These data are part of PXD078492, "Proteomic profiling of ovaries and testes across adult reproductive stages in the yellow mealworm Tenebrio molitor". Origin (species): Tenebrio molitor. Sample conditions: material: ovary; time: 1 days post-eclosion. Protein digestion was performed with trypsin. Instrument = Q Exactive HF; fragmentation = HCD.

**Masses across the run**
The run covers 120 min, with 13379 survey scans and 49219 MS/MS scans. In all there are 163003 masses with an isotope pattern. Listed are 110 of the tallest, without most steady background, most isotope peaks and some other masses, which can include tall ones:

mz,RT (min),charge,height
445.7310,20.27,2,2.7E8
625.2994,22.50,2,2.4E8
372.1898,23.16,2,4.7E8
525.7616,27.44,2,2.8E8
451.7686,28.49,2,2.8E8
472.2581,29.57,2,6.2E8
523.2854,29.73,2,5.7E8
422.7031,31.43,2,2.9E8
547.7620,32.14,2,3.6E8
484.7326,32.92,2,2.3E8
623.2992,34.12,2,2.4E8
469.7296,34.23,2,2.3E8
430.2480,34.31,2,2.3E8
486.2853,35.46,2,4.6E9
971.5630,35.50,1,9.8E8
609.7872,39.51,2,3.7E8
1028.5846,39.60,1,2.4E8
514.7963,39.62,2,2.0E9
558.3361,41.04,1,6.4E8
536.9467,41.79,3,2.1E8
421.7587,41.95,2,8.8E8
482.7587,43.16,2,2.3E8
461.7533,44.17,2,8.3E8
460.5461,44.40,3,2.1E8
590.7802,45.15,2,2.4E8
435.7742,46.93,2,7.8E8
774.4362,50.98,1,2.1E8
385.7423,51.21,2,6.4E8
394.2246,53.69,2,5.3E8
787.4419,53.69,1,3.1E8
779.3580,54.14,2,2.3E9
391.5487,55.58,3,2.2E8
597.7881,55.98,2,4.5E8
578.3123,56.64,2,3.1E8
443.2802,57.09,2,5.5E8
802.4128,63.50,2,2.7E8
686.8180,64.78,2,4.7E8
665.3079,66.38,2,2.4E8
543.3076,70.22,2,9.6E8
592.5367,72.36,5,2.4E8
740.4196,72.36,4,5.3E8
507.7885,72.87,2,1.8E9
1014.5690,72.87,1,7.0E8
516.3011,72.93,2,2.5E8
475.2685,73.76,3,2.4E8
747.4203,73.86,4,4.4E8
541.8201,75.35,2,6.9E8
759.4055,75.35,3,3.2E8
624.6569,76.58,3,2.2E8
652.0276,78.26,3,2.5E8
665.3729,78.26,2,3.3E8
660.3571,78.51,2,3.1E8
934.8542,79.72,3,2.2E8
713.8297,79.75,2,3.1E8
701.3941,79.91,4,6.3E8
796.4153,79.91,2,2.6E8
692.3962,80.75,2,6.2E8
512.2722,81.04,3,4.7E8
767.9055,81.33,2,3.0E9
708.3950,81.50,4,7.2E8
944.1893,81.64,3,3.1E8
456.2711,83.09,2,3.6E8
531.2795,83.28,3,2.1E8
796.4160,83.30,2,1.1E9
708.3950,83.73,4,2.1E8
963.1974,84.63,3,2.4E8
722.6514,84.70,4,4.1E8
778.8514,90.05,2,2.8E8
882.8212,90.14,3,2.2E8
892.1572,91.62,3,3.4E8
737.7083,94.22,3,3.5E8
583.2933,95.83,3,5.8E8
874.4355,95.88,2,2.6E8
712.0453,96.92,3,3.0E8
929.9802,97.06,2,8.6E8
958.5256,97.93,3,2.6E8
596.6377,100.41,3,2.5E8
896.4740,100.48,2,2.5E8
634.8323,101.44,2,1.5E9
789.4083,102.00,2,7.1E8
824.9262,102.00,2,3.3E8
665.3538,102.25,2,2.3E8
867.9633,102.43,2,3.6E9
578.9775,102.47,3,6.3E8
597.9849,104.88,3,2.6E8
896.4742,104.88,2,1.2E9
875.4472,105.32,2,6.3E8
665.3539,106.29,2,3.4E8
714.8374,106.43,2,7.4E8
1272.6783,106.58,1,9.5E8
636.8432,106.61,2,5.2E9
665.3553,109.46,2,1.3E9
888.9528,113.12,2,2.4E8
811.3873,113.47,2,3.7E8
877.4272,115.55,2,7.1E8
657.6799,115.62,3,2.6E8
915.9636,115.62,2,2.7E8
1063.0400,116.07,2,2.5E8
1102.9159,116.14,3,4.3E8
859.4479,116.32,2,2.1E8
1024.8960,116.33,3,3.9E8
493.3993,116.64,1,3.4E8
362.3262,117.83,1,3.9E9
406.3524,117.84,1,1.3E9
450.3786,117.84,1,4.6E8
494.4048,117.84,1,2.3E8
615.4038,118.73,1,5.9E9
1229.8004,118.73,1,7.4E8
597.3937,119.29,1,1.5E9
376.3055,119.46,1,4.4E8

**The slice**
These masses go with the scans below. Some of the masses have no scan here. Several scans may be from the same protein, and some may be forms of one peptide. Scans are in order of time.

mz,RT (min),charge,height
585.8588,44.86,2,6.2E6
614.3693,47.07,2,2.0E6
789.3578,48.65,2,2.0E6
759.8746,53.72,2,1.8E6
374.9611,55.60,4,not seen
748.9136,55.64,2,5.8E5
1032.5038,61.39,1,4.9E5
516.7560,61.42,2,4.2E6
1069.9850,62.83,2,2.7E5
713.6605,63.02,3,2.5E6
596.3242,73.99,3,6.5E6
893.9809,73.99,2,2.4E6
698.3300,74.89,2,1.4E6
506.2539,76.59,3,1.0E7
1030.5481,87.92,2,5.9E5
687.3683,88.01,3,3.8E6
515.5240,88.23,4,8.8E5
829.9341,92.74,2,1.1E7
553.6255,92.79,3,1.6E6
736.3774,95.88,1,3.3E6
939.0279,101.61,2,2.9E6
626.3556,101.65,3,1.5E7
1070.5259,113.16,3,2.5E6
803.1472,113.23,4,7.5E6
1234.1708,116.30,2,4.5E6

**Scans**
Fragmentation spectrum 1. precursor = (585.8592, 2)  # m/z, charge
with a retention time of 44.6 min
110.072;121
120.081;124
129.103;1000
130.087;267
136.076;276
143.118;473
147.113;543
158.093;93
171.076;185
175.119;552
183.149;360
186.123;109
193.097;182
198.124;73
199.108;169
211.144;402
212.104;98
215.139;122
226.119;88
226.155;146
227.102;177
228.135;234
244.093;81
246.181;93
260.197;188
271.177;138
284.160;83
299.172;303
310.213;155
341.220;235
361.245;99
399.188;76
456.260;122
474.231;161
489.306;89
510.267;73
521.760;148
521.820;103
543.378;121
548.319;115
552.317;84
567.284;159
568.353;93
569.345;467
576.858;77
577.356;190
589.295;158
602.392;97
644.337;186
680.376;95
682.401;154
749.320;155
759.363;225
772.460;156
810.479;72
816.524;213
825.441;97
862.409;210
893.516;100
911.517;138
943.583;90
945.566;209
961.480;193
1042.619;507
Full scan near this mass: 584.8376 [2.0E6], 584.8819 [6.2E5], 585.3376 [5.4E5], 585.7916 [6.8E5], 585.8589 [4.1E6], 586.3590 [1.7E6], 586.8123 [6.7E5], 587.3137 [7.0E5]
Peaks accounted for:
- y1+ +K, 147.113
- y2+ +I, 260.197
- y3+ +T, 361.245
- y4+ +Q, 489.306
- y5+ +L, 602.392
- y7+ +TL, 816.524
- y8+ +E, 945.566
- y9+ +P, 1042.619
- y9++, 521.820
- b2+ +KP, 226.155
- b6+, 682.401
- b7+ +Q, 810.479
- b8+ +T, 911.517
- b8++, 456.260
- y1-H2O+, 129.103
- y1-NH3+, 130.087
- b8-H2O+, 893.516
- p-H2O++, 576.858
- p-NH3++, 577.356
Possible peptides:
  KPETLLQTIK [high]
Protein: Regucalcin (GEV33_010963, A0A8J6HCQ4)

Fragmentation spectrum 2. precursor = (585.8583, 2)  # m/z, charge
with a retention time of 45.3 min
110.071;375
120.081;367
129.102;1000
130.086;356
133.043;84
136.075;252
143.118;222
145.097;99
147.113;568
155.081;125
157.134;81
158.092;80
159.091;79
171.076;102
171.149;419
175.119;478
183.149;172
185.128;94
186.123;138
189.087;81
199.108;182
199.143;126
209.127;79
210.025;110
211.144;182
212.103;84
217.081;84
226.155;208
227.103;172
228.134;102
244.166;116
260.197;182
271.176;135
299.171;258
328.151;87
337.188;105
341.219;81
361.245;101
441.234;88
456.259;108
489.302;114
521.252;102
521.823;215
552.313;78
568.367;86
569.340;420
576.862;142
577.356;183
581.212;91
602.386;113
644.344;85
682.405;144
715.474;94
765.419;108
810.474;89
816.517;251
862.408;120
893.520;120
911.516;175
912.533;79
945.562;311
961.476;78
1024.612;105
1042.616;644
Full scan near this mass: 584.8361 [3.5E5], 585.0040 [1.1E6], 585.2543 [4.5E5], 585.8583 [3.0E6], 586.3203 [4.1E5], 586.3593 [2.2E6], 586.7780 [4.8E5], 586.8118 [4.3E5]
The same precursor as scan 1. Shared peaks include that scan's y1+, y2+, y3+, y4+, y5+, y7+, y8+ and y9+.
Peaks accounted for:
- y1+ +K, 147.113
- y2+ +I, 260.197
- y3+ +T, 361.245
- y4+ +Q, 489.302
- y5+ +L, 602.386
- y6+ +L, 715.474
- y7+ +T, 816.517
- y8+ +E, 945.562
- y9+ +P, 1042.616
- b2+ +KP, 226.155
- b6+, 682.405
- b7+ +Q, 810.474
- b8+ +T, 911.516
- b8++, 456.259
- b9+ +I, 1024.612
- y1-H2O+, 129.102
- y1-NH3+, 130.086
- b2-NH3+, 209.127
- b3-H2O+, 337.188
- b8-H2O+, 893.520
- PE-CO internal, 199.108
- PE internal, 227.103
- PET internal, 328.151
- PETL internal, 441.234
Possible peptides:
  KPETLLQTIK [high]
Protein: Regucalcin (GEV33_010963, A0A8J6HCQ4)

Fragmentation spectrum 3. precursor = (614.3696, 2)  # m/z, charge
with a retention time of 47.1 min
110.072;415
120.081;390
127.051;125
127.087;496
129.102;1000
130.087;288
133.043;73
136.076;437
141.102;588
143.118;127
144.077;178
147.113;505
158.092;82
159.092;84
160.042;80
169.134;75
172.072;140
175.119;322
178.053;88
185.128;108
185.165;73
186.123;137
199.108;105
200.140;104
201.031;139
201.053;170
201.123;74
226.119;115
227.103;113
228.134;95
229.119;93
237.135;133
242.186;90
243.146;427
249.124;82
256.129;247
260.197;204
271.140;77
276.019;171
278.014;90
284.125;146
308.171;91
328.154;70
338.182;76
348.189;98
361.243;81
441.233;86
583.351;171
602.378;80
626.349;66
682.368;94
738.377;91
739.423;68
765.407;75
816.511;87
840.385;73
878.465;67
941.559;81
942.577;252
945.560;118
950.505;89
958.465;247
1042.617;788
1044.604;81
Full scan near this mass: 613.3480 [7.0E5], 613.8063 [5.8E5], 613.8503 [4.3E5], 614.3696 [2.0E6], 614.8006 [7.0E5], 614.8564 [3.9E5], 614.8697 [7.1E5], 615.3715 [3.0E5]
Compared with scan 1, the neutral mass is about 57.02 Da heavier. Recurring here: that scan's y1+, y2+, y3+, y5+, y7+, y8+ and y9+. Moved by the same mass: that scan's b6+ to 739.423.
Peaks accounted for:
- y1+ +K, 147.113
- y2+ +I, 260.197
- y3+ +T, 361.243
- y5+ +LQ, 602.378
- y7+ +TL, 816.511
- y8+ +E, 945.560
- y9+ +P, 1042.617
- b1+ +[Carbamidomethyl]-K, 186.123
- b5+, 626.349
- b6+ +L, 739.423
- y1-H2O+, 129.102
- y1-NH3+, 130.087
- y2-H2O+, 242.186
- PETL internal, 441.233
Possible peptides:
  [Carbamidomethyl]-KPETLLQTIK [medium]
  K[Carbamidomethyl]PETLLQTIK [very low]
Positional isomers that this scan does not fully resolve.
Protein: Regucalcin (GEV33_010963, A0A8J6HCQ4)

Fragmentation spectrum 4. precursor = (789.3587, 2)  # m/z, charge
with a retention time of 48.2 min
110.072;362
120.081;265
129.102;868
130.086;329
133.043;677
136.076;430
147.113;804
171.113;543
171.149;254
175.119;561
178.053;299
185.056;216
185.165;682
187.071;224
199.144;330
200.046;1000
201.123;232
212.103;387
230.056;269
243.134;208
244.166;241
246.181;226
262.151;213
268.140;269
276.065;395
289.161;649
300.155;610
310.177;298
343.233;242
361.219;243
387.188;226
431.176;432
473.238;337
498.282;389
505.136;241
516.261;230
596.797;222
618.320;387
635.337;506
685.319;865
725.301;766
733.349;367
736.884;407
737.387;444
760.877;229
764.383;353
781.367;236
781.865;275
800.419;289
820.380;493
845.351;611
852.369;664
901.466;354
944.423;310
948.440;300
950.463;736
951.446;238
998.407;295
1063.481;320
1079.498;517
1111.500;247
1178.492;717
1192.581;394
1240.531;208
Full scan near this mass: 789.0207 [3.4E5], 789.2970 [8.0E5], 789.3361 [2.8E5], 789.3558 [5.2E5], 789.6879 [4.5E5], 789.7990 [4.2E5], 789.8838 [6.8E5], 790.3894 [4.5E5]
Peaks accounted for:
- y1+ +R, 175.119
- y2+ +N, 289.161
- y5+ +TLD, 618.320
- y6+ +D, 733.349
- y7+ +S, 820.380
- y8+ +Q, 948.440
- y10+ +DD, 1178.492
- b2+ +LG, 171.113
- b3+ +E, 300.155
Possible peptides:
  LGEVDDQSDTLDNR isolated at M+1 [high]
Protein: Regucalcin (GEV33_010963, A0A8J6HCQ4)

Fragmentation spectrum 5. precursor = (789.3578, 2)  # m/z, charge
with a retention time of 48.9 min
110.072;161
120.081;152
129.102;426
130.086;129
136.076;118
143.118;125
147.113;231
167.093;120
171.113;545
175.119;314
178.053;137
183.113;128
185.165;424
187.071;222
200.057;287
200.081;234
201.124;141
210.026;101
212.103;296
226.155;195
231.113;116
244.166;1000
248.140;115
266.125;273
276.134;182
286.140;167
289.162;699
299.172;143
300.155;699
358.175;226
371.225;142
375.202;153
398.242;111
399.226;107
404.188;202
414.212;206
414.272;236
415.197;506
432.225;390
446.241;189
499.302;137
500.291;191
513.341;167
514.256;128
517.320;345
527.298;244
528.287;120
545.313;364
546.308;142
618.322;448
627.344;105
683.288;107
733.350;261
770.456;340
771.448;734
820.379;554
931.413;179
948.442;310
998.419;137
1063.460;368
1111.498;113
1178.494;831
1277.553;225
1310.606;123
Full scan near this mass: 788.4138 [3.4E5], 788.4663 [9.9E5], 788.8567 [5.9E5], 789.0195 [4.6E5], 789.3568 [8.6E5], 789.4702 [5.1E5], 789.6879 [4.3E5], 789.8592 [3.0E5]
Peaks accounted for:
- y1+ +R, 175.119
- y2+ +N, 289.162
- y3+ +D, 404.188
- y5+ +TL, 618.322
- y6+ +D, 733.350
- y7+ +S, 820.379
- y8+ +Q, 948.442
- y9+ +D, 1063.460
- y10+ +D, 1178.494
- y11+ +V, 1277.553
- b2+ +LG, 171.113
- b3+ +E, 300.155
- b4+ +V, 399.226
- b5+ +D, 514.256
- y8-NH3+, 931.413
- a2+, 143.118
- GEV internal, 286.140
Possible peptides:
  LGEVDDQSDTLDNR isolated at M+1 [high]
Protein: Regucalcin (GEV33_010963, A0A8J6HCQ4)

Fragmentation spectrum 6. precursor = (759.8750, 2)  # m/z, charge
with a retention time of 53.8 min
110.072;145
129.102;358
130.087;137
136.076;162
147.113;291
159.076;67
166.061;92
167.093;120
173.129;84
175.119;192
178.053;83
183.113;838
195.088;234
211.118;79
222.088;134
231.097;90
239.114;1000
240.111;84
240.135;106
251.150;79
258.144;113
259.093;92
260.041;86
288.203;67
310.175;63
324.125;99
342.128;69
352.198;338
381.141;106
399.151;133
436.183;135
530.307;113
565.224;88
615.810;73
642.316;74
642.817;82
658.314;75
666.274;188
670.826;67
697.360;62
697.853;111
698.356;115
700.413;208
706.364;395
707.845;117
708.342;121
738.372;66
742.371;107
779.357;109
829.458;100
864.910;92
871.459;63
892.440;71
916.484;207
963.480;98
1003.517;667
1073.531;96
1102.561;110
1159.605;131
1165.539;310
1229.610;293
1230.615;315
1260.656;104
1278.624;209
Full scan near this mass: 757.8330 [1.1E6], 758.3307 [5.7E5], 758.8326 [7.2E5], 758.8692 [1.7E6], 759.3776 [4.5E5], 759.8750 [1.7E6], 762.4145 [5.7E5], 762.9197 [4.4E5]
Peaks accounted for:
- y1+ +R, 175.119
- y2+ +L, 288.203
- y4+ +NQ, 530.307
- y6+ +GI, 700.413
- y7+ +E, 829.458
- y8+ +S, 916.484
- y9+ +S, 1003.517
- y11+ +GV, 1159.605
- y12+ +T, 1260.656
- b2+ +EE, 259.093
- b3-H2O+, 342.128
- b4-H2O+, 399.151
- a2+, 231.097
- TGV-H2O internal, 240.135
- TGV internal, 258.144
Possible peptides:
  EETGVSSEGINQLR [high]
Protein: Odorant-binding protein 11 mRNA (A0A0C5BA91)
Probably mixed in: THISDALLTEC[Carbamidomethyl]EK (2+), giving y1+ 147.113, b2+ 239.114, b3+ 352.198, y3+ 436.183, y5+ 666.274, y6+ 779.357, y7+ 892.440, y8+ 963.480, y10+ 1165.539, y11+ 1278.624

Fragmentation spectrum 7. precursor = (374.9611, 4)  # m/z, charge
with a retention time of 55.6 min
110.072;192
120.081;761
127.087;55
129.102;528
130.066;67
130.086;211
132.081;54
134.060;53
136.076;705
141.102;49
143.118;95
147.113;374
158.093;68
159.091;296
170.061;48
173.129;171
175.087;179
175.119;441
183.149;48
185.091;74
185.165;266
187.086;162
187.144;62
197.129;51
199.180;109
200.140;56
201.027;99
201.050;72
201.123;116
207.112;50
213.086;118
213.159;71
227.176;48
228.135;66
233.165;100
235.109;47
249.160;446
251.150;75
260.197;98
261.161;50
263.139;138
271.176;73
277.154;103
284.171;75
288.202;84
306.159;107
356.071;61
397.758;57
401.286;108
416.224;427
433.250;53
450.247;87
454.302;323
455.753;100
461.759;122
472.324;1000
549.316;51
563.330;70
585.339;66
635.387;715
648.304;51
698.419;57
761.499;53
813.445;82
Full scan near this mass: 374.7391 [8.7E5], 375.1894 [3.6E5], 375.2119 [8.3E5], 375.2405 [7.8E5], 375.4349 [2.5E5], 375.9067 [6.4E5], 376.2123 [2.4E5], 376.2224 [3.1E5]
Peaks accounted for:
- y1+ +K, 147.113
- y7++, 433.250
- y8++ +G, 461.759
- b3+ +GGL, 228.135
- y1-H2O+, 129.102
- y1-NH3+, 130.086
- a3+, 200.140
- imm. H, 110.072
- imm. F, 120.081
Possible peptides:
  GGLFSLGPDHQLKK [medium]
Protein: Regucalcin (GEV33_010963, A0A8J6HCQ4), if the peptide is right

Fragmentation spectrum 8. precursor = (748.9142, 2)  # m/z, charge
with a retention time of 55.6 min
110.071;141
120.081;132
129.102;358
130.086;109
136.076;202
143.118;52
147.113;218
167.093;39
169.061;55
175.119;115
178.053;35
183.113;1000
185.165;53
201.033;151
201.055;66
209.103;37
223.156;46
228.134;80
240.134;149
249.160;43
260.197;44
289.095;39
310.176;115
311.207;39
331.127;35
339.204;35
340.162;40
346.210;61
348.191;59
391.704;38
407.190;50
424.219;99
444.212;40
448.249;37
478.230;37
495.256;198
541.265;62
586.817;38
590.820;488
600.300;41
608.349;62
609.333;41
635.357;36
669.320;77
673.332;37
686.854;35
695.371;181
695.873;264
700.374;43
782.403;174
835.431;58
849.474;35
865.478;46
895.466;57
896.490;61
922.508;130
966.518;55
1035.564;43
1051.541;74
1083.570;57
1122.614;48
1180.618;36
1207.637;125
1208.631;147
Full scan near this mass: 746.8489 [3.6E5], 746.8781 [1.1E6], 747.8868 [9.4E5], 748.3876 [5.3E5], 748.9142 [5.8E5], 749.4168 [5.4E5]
Peaks accounted for:
- y1+ +K, 147.113
- y7+, 865.478
- y8+ +G, 922.508
- y10+ +SL, 1122.614
- y11++ +F, 635.357
- b3+ +GGL, 228.134
- y1-H2O+, 129.102
- y1-NH3+, 130.086
- imm. H, 110.071
- imm. F, 120.081
Possible peptides:
  GGLFSLGPDHQLKK [medium]
Protein: Regucalcin (GEV33_010963, A0A8J6HCQ4), if the peptide is right

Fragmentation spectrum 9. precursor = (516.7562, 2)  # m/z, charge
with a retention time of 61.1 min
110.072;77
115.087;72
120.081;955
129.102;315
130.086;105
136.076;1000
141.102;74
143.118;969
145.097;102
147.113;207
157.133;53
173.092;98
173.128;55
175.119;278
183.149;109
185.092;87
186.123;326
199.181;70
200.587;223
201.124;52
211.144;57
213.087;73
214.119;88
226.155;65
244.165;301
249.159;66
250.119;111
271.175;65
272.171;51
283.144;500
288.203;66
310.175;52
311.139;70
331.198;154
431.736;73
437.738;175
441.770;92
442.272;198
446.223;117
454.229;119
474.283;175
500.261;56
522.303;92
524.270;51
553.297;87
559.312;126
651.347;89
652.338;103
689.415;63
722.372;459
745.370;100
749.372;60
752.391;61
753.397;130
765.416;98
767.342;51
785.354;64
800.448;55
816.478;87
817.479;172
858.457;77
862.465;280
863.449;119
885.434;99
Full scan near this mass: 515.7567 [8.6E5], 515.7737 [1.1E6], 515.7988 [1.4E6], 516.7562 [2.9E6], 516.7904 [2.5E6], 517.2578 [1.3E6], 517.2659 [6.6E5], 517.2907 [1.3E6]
Peaks accounted for:
- y1+ +K, 147.113
- y2+ +P, 244.165
- y3+ +S, 331.198
- y4+ +D, 446.223
- y5+ +I, 559.312
- y6+ +Y, 722.372
- y7+ +Y, 885.434
- b2+ +FY, 311.139
- y1-H2O+, 129.102
- y1-NH3+, 130.086
- y2-H2O+, 226.155
- a2+, 283.144
- imm. F, 120.081
- imm. Y, 136.076
Possible peptides:
  FYYIDSPK [high]
Protein: Regucalcin (GEV33_010963, A0A8J6HCQ4)

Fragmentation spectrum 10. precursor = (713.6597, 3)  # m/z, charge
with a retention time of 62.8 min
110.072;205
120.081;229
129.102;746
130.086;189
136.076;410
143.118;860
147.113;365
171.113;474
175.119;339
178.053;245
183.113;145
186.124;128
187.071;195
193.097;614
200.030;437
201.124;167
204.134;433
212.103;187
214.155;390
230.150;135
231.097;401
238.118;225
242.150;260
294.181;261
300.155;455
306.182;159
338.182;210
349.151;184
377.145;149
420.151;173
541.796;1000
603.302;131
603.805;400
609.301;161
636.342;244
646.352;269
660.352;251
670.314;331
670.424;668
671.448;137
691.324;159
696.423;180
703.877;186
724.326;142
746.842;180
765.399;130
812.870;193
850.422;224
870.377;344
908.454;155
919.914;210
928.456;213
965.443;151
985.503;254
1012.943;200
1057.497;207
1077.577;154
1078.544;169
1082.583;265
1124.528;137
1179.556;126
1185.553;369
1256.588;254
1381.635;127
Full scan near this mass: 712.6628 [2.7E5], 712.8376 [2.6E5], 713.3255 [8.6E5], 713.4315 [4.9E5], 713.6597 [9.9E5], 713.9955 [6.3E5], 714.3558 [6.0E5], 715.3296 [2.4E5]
Peaks accounted for:
- y1+ +K, 147.113
- y2+ +G, 204.134
- y7+, 850.422
- y8+ +D, 965.443
- y12+, 1381.635
- y12++, 691.324
- y14++ +DQ, 812.870
- y15++ +D, 870.377
- y16++ +V, 919.914
- y18++ +GE, 1012.943
- b2+ +LG, 171.113
- b3+ +E, 300.155
- y1-H2O+, 129.102
- y1-NH3+, 130.086
- y2-H2O+, 186.124
- y13-NH3++, 746.842
- a2+, 143.118
- FND internal, 377.145
- imm. F, 120.081
Possible peptides:
  LGEVDDQSDTLDNRFNDGK isolated at M+1 [high]
Protein: Regucalcin (GEV33_010963, A0A8J6HCQ4)

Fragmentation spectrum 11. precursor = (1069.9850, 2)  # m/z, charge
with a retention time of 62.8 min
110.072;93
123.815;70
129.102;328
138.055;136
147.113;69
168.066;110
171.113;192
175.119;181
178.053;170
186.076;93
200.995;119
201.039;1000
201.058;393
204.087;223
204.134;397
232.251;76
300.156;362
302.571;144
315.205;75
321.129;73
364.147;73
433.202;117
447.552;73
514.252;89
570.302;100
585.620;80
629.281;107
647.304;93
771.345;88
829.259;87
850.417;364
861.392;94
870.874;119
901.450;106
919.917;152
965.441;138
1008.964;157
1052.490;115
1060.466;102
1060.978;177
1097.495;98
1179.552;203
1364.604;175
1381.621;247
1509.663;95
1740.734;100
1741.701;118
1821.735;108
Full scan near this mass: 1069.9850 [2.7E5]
Peaks accounted for:
- y1+ +K, 147.113
- y2+ +G, 204.134
- y4+ +ND, 433.202
- y7+ +NRF, 850.417
- y8+ +D, 965.441
- y12+, 1381.621
- y16++, 919.917
- b2+ +LG, 171.113
- b3+ +E, 300.156
- b5+ +VD, 514.252
- b6+ +D, 629.281
- y1-H2O+, 129.102
- y12-NH3+, 1364.604
- b14-NH3++, 771.345
- p-H2O++, 1060.466
- p-NH3++, 1060.978
Possible peptides:
  LGEVDDQSDTLDNRFNDGK isolated at M+1 [fairly high]
Protein: Regucalcin (GEV33_010963, A0A8J6HCQ4)

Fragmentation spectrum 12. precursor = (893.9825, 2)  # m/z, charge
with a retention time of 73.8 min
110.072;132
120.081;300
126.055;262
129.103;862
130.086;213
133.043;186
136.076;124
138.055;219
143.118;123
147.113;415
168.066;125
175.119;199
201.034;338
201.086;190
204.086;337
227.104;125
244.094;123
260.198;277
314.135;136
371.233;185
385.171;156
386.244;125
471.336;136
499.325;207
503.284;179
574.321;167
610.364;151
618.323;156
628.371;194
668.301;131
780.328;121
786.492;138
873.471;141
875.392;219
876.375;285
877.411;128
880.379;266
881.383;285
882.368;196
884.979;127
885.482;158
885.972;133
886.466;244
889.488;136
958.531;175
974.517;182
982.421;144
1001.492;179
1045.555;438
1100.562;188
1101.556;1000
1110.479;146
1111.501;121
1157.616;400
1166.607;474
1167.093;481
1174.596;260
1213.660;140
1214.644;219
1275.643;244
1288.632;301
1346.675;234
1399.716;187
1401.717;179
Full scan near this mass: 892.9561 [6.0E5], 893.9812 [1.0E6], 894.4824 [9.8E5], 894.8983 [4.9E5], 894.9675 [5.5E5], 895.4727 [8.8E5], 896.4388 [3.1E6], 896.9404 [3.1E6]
Peaks accounted for:
- y1+ +K, 147.113
- y2+ +I, 260.198
- y4+ +DQ, 503.284
- y5+ +A, 574.321
- y9+, 958.531
- y10+ +S, 1045.555
- y11+ +E, 1174.596
- y12+ +N, 1288.632
- y13+ +I, 1401.717
- b4+, 386.244
- b5+ +I, 499.325
- b9+, 886.466
- b10+ +D, 1001.492
- b11+ +V, 1100.562
- b14+ +LAD, 1399.716
- y1-H2O+, 129.103
- y1-NH3+, 130.086
- y3-NH3+, 371.233
- p-H2O++, 884.979
- p-H2O++ M+1, 885.482
Possible peptides:
  KSGLINESGDVLADQIK [high]
Protein: Odorant-binding protein 11 mRNA (A0A0C5BA91)

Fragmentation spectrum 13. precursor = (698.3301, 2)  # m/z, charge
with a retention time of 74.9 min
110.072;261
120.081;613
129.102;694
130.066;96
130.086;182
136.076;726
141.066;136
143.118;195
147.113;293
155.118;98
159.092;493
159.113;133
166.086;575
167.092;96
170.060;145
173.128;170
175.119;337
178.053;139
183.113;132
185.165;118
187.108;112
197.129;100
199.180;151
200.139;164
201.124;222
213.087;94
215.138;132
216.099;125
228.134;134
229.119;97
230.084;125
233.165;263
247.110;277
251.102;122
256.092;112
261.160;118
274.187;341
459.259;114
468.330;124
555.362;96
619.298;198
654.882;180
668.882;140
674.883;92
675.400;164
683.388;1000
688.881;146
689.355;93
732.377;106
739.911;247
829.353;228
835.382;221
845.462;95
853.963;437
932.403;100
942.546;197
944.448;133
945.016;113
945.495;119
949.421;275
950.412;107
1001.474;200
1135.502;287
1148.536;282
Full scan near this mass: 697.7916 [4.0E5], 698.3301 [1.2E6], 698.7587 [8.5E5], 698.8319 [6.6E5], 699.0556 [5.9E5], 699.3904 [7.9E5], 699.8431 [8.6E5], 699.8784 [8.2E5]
Peaks accounted for:
- y1+ +R, 175.119
- y2+ +V, 274.187
- y7+, 835.382
- y8+ +N, 949.421
- y9+ +W, 1135.502
- b2+ +IF, 261.160
- y8-NH3+, 932.403
- a2+, 233.165
- imm. F, 120.081
- imm. W, 159.092
Possible peptides:
  IFWNSETEDVR [high]
Protein: Regucalcin (GEV33_010963, A0A8J6HCQ4)

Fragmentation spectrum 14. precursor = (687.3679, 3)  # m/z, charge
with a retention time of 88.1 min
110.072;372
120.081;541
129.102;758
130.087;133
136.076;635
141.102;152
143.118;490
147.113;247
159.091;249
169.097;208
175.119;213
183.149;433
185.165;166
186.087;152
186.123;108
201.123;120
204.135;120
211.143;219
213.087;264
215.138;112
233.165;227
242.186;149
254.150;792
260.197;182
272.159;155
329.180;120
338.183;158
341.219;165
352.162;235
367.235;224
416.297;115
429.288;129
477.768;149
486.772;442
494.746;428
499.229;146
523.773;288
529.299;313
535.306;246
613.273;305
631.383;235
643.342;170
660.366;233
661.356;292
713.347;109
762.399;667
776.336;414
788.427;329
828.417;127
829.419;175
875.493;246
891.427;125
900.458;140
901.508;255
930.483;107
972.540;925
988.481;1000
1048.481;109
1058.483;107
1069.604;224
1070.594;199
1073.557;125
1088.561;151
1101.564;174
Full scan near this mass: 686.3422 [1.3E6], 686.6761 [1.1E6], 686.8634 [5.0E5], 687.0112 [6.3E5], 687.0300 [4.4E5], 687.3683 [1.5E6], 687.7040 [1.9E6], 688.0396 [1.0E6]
Peaks accounted for:
- y1+ +K, 147.113
- y2+ +G, 204.135
- y5+ +PDL, 529.299
- y6+ +N, 643.342
- y7+ +W, 829.419
- y8+ +A, 900.458
- b3+ +HLS, 338.183
- b10++, 523.773
- y1-H2O+, 129.102
- y1-NH3+, 130.087
- y2-H2O+, 186.123
- b6-H2O++, 329.180
- imm. H, 110.072
- imm. W, 159.091
Possible peptides:
  HLSHISISNGLAWNPDLGK isolated at M+1 [fairly high]
Protein: Regucalcin (GEV33_010963, A0A8J6HCQ4)

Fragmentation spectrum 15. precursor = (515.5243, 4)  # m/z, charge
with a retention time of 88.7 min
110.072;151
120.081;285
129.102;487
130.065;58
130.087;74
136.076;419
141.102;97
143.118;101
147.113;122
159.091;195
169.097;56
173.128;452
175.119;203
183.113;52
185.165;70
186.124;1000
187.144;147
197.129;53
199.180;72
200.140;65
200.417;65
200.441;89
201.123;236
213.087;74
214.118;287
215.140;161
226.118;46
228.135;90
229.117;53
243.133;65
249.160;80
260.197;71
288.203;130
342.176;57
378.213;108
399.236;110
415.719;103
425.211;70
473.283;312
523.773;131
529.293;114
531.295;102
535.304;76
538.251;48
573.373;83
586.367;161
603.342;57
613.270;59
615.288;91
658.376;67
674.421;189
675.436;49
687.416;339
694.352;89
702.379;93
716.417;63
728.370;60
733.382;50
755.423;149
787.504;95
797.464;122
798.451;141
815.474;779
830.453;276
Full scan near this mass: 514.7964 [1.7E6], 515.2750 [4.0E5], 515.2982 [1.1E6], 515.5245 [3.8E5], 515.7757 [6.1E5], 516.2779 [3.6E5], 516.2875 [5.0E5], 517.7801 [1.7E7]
Peaks accounted for:
- y1+ +K, 147.113
- y5+, 529.293
- b10++, 523.773
- y1-H2O+, 129.102
- y1-NH3+, 130.087
- y2-H2O+, 186.124
- b4-H2O++, 229.117
- imm. H, 110.072
- imm. W, 159.091
Possible peptides:
  HLSHISISNGLAWNPDLGK [low]
Protein: Regucalcin (GEV33_010963, A0A8J6HCQ4), if the peptide is right

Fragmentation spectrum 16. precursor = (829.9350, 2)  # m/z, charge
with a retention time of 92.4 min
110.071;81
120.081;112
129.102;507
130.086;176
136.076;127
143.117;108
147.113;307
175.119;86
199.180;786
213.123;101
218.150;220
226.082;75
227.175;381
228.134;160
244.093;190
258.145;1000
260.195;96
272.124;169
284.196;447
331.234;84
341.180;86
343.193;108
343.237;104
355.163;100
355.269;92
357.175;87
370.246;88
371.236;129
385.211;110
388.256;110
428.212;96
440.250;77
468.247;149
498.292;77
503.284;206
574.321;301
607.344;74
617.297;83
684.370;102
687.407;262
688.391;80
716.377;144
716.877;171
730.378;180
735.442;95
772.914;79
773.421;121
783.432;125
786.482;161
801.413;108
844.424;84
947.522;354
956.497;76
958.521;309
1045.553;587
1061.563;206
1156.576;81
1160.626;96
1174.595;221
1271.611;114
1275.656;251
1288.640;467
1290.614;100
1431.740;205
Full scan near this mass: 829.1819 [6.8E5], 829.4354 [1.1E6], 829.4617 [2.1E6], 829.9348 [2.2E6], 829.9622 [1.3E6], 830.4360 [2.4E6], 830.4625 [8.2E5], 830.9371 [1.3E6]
Compared with scan 12, this peptide measures about 128.10 Da lighter. Shared peaks include scan 12's y1+, y2+, y4+, y5+, y9+, y10+, y11+ and y12+. Shifted by that mass: scan 12's b4+ to 258.145 (b3+ here), b14+ to 1271.611 (b13+ here).
Peaks accounted for:
- y1+ +K, 147.113
- y2+ +I, 260.195
- y3+ +Q, 388.256
- y4+ +D, 503.284
- y5+ +A, 574.321
- y6+ +L, 687.407
- y9+ +GDV, 958.521
- y10+ +S, 1045.553
- y11+ +E, 1174.595
- y12+ +N, 1288.640
- b3+ +SGL, 258.145
- b12+, 1156.576
- b13+ +D, 1271.611
- y1-H2O+, 129.102
- y1-NH3+, 130.086
- y3-H2O+, 370.246
- b5-NH3+, 468.247
- GDV internal, 272.124
- INE internal, 357.175
- GDVL internal, 385.211
- LADQ internal, 428.212
Possible peptides:
  SGLINESGDVLADQIK [high]
Protein: Odorant-binding protein 11 mRNA (A0A0C5BA91)
Probably mixed in: IIGVDVNPDKFEIAK (2+), giving y2+ 218.150, b2+ 227.175, b3+ 284.196, y3+ 331.234, b5+ 498.292, y5+ 607.344, y6+ 735.442, y8+ 947.522, y9+ 1061.563, y10+ 1160.626, y11+ 1275.656, y13+ 1431.740

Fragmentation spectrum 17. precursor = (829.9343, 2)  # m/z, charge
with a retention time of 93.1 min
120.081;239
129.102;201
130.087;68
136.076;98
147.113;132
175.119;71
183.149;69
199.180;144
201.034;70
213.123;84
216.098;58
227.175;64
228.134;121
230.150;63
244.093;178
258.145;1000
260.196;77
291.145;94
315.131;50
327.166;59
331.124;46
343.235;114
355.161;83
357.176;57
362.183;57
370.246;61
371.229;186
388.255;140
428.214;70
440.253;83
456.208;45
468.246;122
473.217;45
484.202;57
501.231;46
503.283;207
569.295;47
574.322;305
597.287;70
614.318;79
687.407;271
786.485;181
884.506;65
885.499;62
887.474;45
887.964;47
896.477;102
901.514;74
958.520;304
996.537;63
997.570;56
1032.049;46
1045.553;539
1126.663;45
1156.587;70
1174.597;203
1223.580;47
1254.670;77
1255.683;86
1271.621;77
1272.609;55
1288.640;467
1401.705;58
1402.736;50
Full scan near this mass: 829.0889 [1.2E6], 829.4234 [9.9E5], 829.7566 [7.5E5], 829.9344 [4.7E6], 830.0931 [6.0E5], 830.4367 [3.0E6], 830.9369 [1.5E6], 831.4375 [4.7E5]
Same precursor as scan 16. The peaks in common include that scan's y3+, y4+, y5+, y6+, y9+, y10+, y11+ and y12+.
Peaks accounted for:
- y1+ +K, 147.113
- y2+ +I, 260.196
- y3+ +Q, 388.255
- y4+ +D, 503.283
- y5+ +A, 574.322
- y6+ +L, 687.407
- y9+ +GDV, 958.520
- y10+ +S, 1045.553
- y11+ +E, 1174.597
- y12+ +N, 1288.640
- b3+ +SGL, 258.145
- b4+ +I, 371.229
- b6+ +NE, 614.318
- b12+, 1156.587
- b13+ +D, 1271.621
- y1-H2O+, 129.102
- y1-NH3+, 130.087
- y3-H2O+, 370.246
- b5-NH3+, 468.246
- b6-NH3+, 597.287
- a3+, 230.150
- a4+, 343.235
- LI-CO internal, 199.180
- NE-CO internal, 216.098
- LI internal, 227.175
- IN internal, 228.134
- NE internal, 244.093
- ADQ internal, 315.131
- NES internal, 331.124
- INE internal, 357.176
- LADQ internal, 428.214
Possible peptides:
  SGLINESGDVLADQIK [high]
Protein: Odorant-binding protein 11 mRNA (A0A0C5BA91)

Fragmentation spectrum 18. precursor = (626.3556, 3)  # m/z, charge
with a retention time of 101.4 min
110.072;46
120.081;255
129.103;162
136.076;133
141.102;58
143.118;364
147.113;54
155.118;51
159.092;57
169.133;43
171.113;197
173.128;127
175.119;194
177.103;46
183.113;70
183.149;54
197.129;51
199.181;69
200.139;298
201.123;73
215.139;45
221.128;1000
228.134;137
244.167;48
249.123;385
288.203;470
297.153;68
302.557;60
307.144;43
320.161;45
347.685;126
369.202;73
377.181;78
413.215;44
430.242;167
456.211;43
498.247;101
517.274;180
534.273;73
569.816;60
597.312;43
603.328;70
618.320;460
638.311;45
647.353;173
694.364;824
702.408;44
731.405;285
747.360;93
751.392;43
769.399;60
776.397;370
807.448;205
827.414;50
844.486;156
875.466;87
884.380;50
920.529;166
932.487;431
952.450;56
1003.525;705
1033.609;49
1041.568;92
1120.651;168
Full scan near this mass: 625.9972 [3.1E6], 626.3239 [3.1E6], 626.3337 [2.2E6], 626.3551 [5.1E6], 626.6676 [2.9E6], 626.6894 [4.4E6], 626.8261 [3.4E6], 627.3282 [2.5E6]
Peaks accounted for:
- y1+ +R, 175.119
- y3+ +GH, 369.202
- y4+ +E, 498.247
- y5+ +V, 597.312
- y6+ +P, 694.364
- y6++, 347.685
- y7+ +I, 807.448
- y8+ +I, 920.529
- y9+ +L, 1033.609
- y10+ +S, 1120.651
- b2+ +AV, 171.113
- a2+, 143.118
- imm. H, 110.072
Possible peptides:
  AVIGTDTVSLIIPVEGHR [high]
Protein: Regucalcin (GEV33_010963, A0A8J6HCQ4)

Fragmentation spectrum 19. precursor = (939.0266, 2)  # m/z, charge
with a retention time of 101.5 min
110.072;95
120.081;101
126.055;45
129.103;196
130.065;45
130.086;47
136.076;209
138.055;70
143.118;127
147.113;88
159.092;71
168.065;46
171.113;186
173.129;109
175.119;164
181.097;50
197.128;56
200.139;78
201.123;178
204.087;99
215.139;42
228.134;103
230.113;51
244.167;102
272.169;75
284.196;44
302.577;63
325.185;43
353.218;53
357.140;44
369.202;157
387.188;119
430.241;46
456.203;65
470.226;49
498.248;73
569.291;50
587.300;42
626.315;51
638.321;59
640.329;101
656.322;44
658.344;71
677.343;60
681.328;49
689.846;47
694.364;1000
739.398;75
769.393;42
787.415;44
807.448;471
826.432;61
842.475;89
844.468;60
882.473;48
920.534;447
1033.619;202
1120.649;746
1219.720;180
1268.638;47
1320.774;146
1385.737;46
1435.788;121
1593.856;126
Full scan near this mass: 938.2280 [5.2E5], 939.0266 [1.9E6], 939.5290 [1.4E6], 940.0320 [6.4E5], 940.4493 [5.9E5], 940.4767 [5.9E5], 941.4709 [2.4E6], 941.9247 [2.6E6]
The same neutral mass as scan 18, at another charge and at about the same time. Shared peaks include scan 18's y1+, y3+, y4+, y6+, y7+, y8+, y9+ and y10+.
Peaks accounted for:
- y1+ +R, 175.119
- y3+ +GH, 369.202
- y4+ +E, 498.248
- y6+ +PV, 694.364
- y7+ +I, 807.448
- y8+ +I, 920.534
- y9+ +L, 1033.619
- y10+ +S, 1120.649
- y11+ +V, 1219.720
- y12+ +T, 1320.774
- y13+ +D, 1435.788
- y15+ +GT, 1593.856
- b2+ +AV, 171.113
- b3+ +I, 284.196
- b7+, 658.344
- y6-NH3+, 677.343
- b7-H2O+, 640.329
- b8-H2O+, 739.398
- b9-H2O+, 826.432
- a2+, 143.118
- TV-CO internal, 173.129
- PV internal, 197.128
- TV internal, 201.123
- IGTD internal, 387.188
- imm. H, 110.072
Possible peptides:
  AVIGTDTVSLIIPVEGHR [high]
Protein: Regucalcin (GEV33_010963, A0A8J6HCQ4)

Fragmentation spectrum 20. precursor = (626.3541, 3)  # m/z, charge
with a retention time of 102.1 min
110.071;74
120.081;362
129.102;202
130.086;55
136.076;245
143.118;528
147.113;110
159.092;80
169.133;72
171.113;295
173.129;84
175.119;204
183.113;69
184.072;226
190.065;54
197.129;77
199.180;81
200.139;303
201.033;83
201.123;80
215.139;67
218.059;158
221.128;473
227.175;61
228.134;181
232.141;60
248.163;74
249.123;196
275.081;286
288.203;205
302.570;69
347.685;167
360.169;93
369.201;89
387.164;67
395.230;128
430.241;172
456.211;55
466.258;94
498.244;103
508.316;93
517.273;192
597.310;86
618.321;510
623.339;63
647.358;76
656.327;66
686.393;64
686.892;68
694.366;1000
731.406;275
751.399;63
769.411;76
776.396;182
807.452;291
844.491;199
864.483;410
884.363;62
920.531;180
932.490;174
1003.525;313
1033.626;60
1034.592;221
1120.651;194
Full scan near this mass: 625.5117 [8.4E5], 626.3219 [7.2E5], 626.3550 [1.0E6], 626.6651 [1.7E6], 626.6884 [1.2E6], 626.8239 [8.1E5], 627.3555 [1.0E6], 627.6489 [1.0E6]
Same neutral mass as scan 19, at another charge. The peaks in common include scan 19's y1+, y3+, y4+, y6+, y7+, y8+, y9+ and y10+.
Peaks accounted for:
- y1+ +R, 175.119
- y3+ +GH, 369.201
- y4+ +E, 498.244
- y5+ +V, 597.310
- y6+ +P, 694.366
- y6++, 347.685
- y7+ +I, 807.452
- y8+ +I, 920.531
- y9+ +L, 1033.626
- y10+ +S, 1120.651
- b2+ +AV, 171.113
- y9-H2O++, 508.316
- a2+, 143.118
- imm. H, 110.071
Possible peptides:
  AVIGTDTVSLIIPVEGHR [high]
Protein: Regucalcin (GEV33_010963, A0A8J6HCQ4)

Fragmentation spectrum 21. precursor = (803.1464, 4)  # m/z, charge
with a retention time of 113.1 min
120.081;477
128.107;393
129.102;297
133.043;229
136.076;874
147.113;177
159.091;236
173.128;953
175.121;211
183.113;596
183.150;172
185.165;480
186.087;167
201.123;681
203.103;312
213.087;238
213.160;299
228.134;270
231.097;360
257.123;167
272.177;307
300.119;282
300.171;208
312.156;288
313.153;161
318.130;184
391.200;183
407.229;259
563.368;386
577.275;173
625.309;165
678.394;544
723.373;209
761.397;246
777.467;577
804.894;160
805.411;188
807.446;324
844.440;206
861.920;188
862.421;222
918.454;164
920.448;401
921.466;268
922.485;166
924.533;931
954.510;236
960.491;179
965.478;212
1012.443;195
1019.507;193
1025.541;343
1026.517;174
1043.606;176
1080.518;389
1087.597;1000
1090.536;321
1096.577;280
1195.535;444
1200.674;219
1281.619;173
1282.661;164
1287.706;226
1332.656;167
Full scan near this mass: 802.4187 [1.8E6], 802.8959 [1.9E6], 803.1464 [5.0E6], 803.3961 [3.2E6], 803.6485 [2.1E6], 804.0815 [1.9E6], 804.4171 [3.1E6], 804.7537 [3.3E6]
Peaks accounted for:
- y1+ +K, 147.113
- y4+ +IFR, 563.368
- y5+ +D, 678.394
- y6+ +V, 777.467
- y7+ +F, 924.533
- y8+ +Y, 1087.597
- y9+ +L, 1200.674
- y10+ +S, 1287.706
- b2+ +VT, 201.123
- y1-H2O+, 129.102
- b2-H2O+, 183.113
- b3-H2O+, 312.156
- a2+, 173.128
- TE-CO internal, 203.103
- TE-H2O internal, 213.087
- TE internal, 231.097
- TES-H2O internal, 300.119
- PSQ internal, 313.153
- TES internal, 318.130
- imm. F, 120.081
- imm. Y, 136.076
- imm. W, 159.091
Possible peptides:
  VTESTELGEGPHWDAPSQSLYFVDIFRK isolated at M+1 [fairly high]
Protein: Regucalcin (GEV33_010963, A0A8J6HCQ4)

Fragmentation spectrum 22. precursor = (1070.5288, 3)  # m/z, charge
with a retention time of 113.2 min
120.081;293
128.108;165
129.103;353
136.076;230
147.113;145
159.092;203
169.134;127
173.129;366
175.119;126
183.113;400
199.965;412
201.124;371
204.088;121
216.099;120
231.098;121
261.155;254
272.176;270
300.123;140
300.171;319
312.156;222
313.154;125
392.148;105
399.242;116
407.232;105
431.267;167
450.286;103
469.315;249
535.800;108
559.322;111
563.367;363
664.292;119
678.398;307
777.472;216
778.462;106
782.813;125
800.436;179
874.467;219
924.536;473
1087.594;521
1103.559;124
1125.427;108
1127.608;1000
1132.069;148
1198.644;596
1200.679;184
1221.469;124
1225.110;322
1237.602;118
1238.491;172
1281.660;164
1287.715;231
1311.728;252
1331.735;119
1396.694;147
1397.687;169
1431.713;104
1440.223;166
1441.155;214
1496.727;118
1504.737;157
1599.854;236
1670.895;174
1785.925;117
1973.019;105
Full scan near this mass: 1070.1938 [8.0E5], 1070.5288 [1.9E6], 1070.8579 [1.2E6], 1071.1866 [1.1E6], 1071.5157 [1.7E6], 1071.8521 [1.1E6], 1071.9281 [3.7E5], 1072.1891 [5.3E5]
Peaks accounted for:
- y1+ +K, 147.113
- y3+ +FR, 450.286
- y4+ +I, 563.367
- y5+ +D, 678.398
- y6+ +V, 777.472
- y7+ +F, 924.536
- y8+ +Y, 1087.594
- y9+ +L, 1200.679
- y10+ +S, 1287.715
- y13+ +PSQ, 1599.854
- y13++, 800.436
- y14+ +A, 1670.895
- y15+ +D, 1785.925
- y18++ +PHW, 1103.559
- y19++ +G, 1132.069
- y21++ +GE, 1225.110
- y22++ +L, 1281.660
- y24++ +TE, 1396.694
- y25++ +S, 1440.223
- y26++ +E, 1504.737
- b2+ +VT, 201.124
- y1-H2O+, 129.103
- y25-NH3++, 1431.713
- b2-H2O+, 183.113
- b3-H2O+, 312.156
- a2+, 173.129
- SQ internal, 216.099
- TE internal, 231.098
- PSQ internal, 313.154
- imm. F, 120.081
- imm. Y, 136.076
- imm. W, 159.092
Possible peptides:
  VTESTELGEGPHWDAPSQSLYFVDIFRK isolated at M+1 [high]
Protein: Regucalcin (GEV33_010963, A0A8J6HCQ4)

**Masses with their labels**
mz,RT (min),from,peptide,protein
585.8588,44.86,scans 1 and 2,KPETLLQTIK,Regucalcin (A0A8J6HCQ4)
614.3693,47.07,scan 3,[Carbamidomethyl]-KPETLLQTIK (site uncertain),Regucalcin (A0A8J6HCQ4)
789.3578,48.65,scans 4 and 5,LGEVDDQSDTLDNR isolated at M+1,Regucalcin (A0A8J6HCQ4)
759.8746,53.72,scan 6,EETGVSSEGINQLR,Odorant-binding protein 11 mRNA (A0A0C5BA91)
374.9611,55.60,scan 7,GGLFSLGPDHQLKK (uncertain),"Regucalcin (A0A8J6HCQ4), if the peptide is right"
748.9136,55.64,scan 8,GGLFSLGPDHQLKK (uncertain),"Regucalcin (A0A8J6HCQ4), if the peptide is right"
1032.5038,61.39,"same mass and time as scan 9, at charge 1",FYYIDSPK,Regucalcin (A0A8J6HCQ4)
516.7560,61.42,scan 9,FYYIDSPK,Regucalcin (A0A8J6HCQ4)
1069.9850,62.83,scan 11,LGEVDDQSDTLDNRFNDGK isolated at M+1,Regucalcin (A0A8J6HCQ4)
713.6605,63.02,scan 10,LGEVDDQSDTLDNRFNDGK isolated at M+1,Regucalcin (A0A8J6HCQ4)
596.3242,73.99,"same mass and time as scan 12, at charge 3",KSGLINESGDVLADQIK,Odorant-binding protein 11 mRNA (A0A0C5BA91)
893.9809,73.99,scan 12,KSGLINESGDVLADQIK,Odorant-binding protein 11 mRNA (A0A0C5BA91)
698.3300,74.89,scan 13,IFWNSETEDVR,Regucalcin (A0A8J6HCQ4)
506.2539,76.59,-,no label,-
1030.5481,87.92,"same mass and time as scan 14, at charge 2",HLSHISISNGLAWNPDLGK isolated at M+1,Regucalcin (A0A8J6HCQ4)
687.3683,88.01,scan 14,HLSHISISNGLAWNPDLGK isolated at M+1,Regucalcin (A0A8J6HCQ4)
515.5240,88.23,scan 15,HLSHISISNGLAWNPDLGK (only a guess),"Regucalcin (A0A8J6HCQ4), if the peptide is right"
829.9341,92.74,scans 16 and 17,SGLINESGDVLADQIK,Odorant-binding protein 11 mRNA (A0A0C5BA91)
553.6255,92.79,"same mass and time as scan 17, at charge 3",SGLINESGDVLADQIK,Odorant-binding protein 11 mRNA (A0A0C5BA91)
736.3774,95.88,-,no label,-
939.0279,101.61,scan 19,AVIGTDTVSLIIPVEGHR,Regucalcin (A0A8J6HCQ4)
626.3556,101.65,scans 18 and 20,AVIGTDTVSLIIPVEGHR,Regucalcin (A0A8J6HCQ4)
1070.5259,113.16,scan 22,VTESTELGEGPHWDAPSQSLYFVDIFRK isolated at M+1,Regucalcin (A0A8J6HCQ4)
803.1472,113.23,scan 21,VTESTELGEGPHWDAPSQSLYFVDIFRK isolated at M+1,Regucalcin (A0A8J6HCQ4)
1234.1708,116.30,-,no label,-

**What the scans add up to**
- Scans 1, 2, 3, 4, 5, 9, 10, 11, 13, 14, 18, 19, 20, 21 and 22: 8 peptides of Regucalcin (GEV33_010963, A0A8J6HCQ4). These scans cover residues 1202-1212, 2074-2101, 2116-2133, 2162-2180, 2220-2246 and 2307-2316 of its 2665 residues. Scans 7, 8 and 15 may belong here too.
- Scans 6, 12, 16 and 17: 3 peptides of Odorant-binding protein 11 mRNA (A0A0C5BA91). These scans cover residues 36-49 and 70-86 of its 134 residues.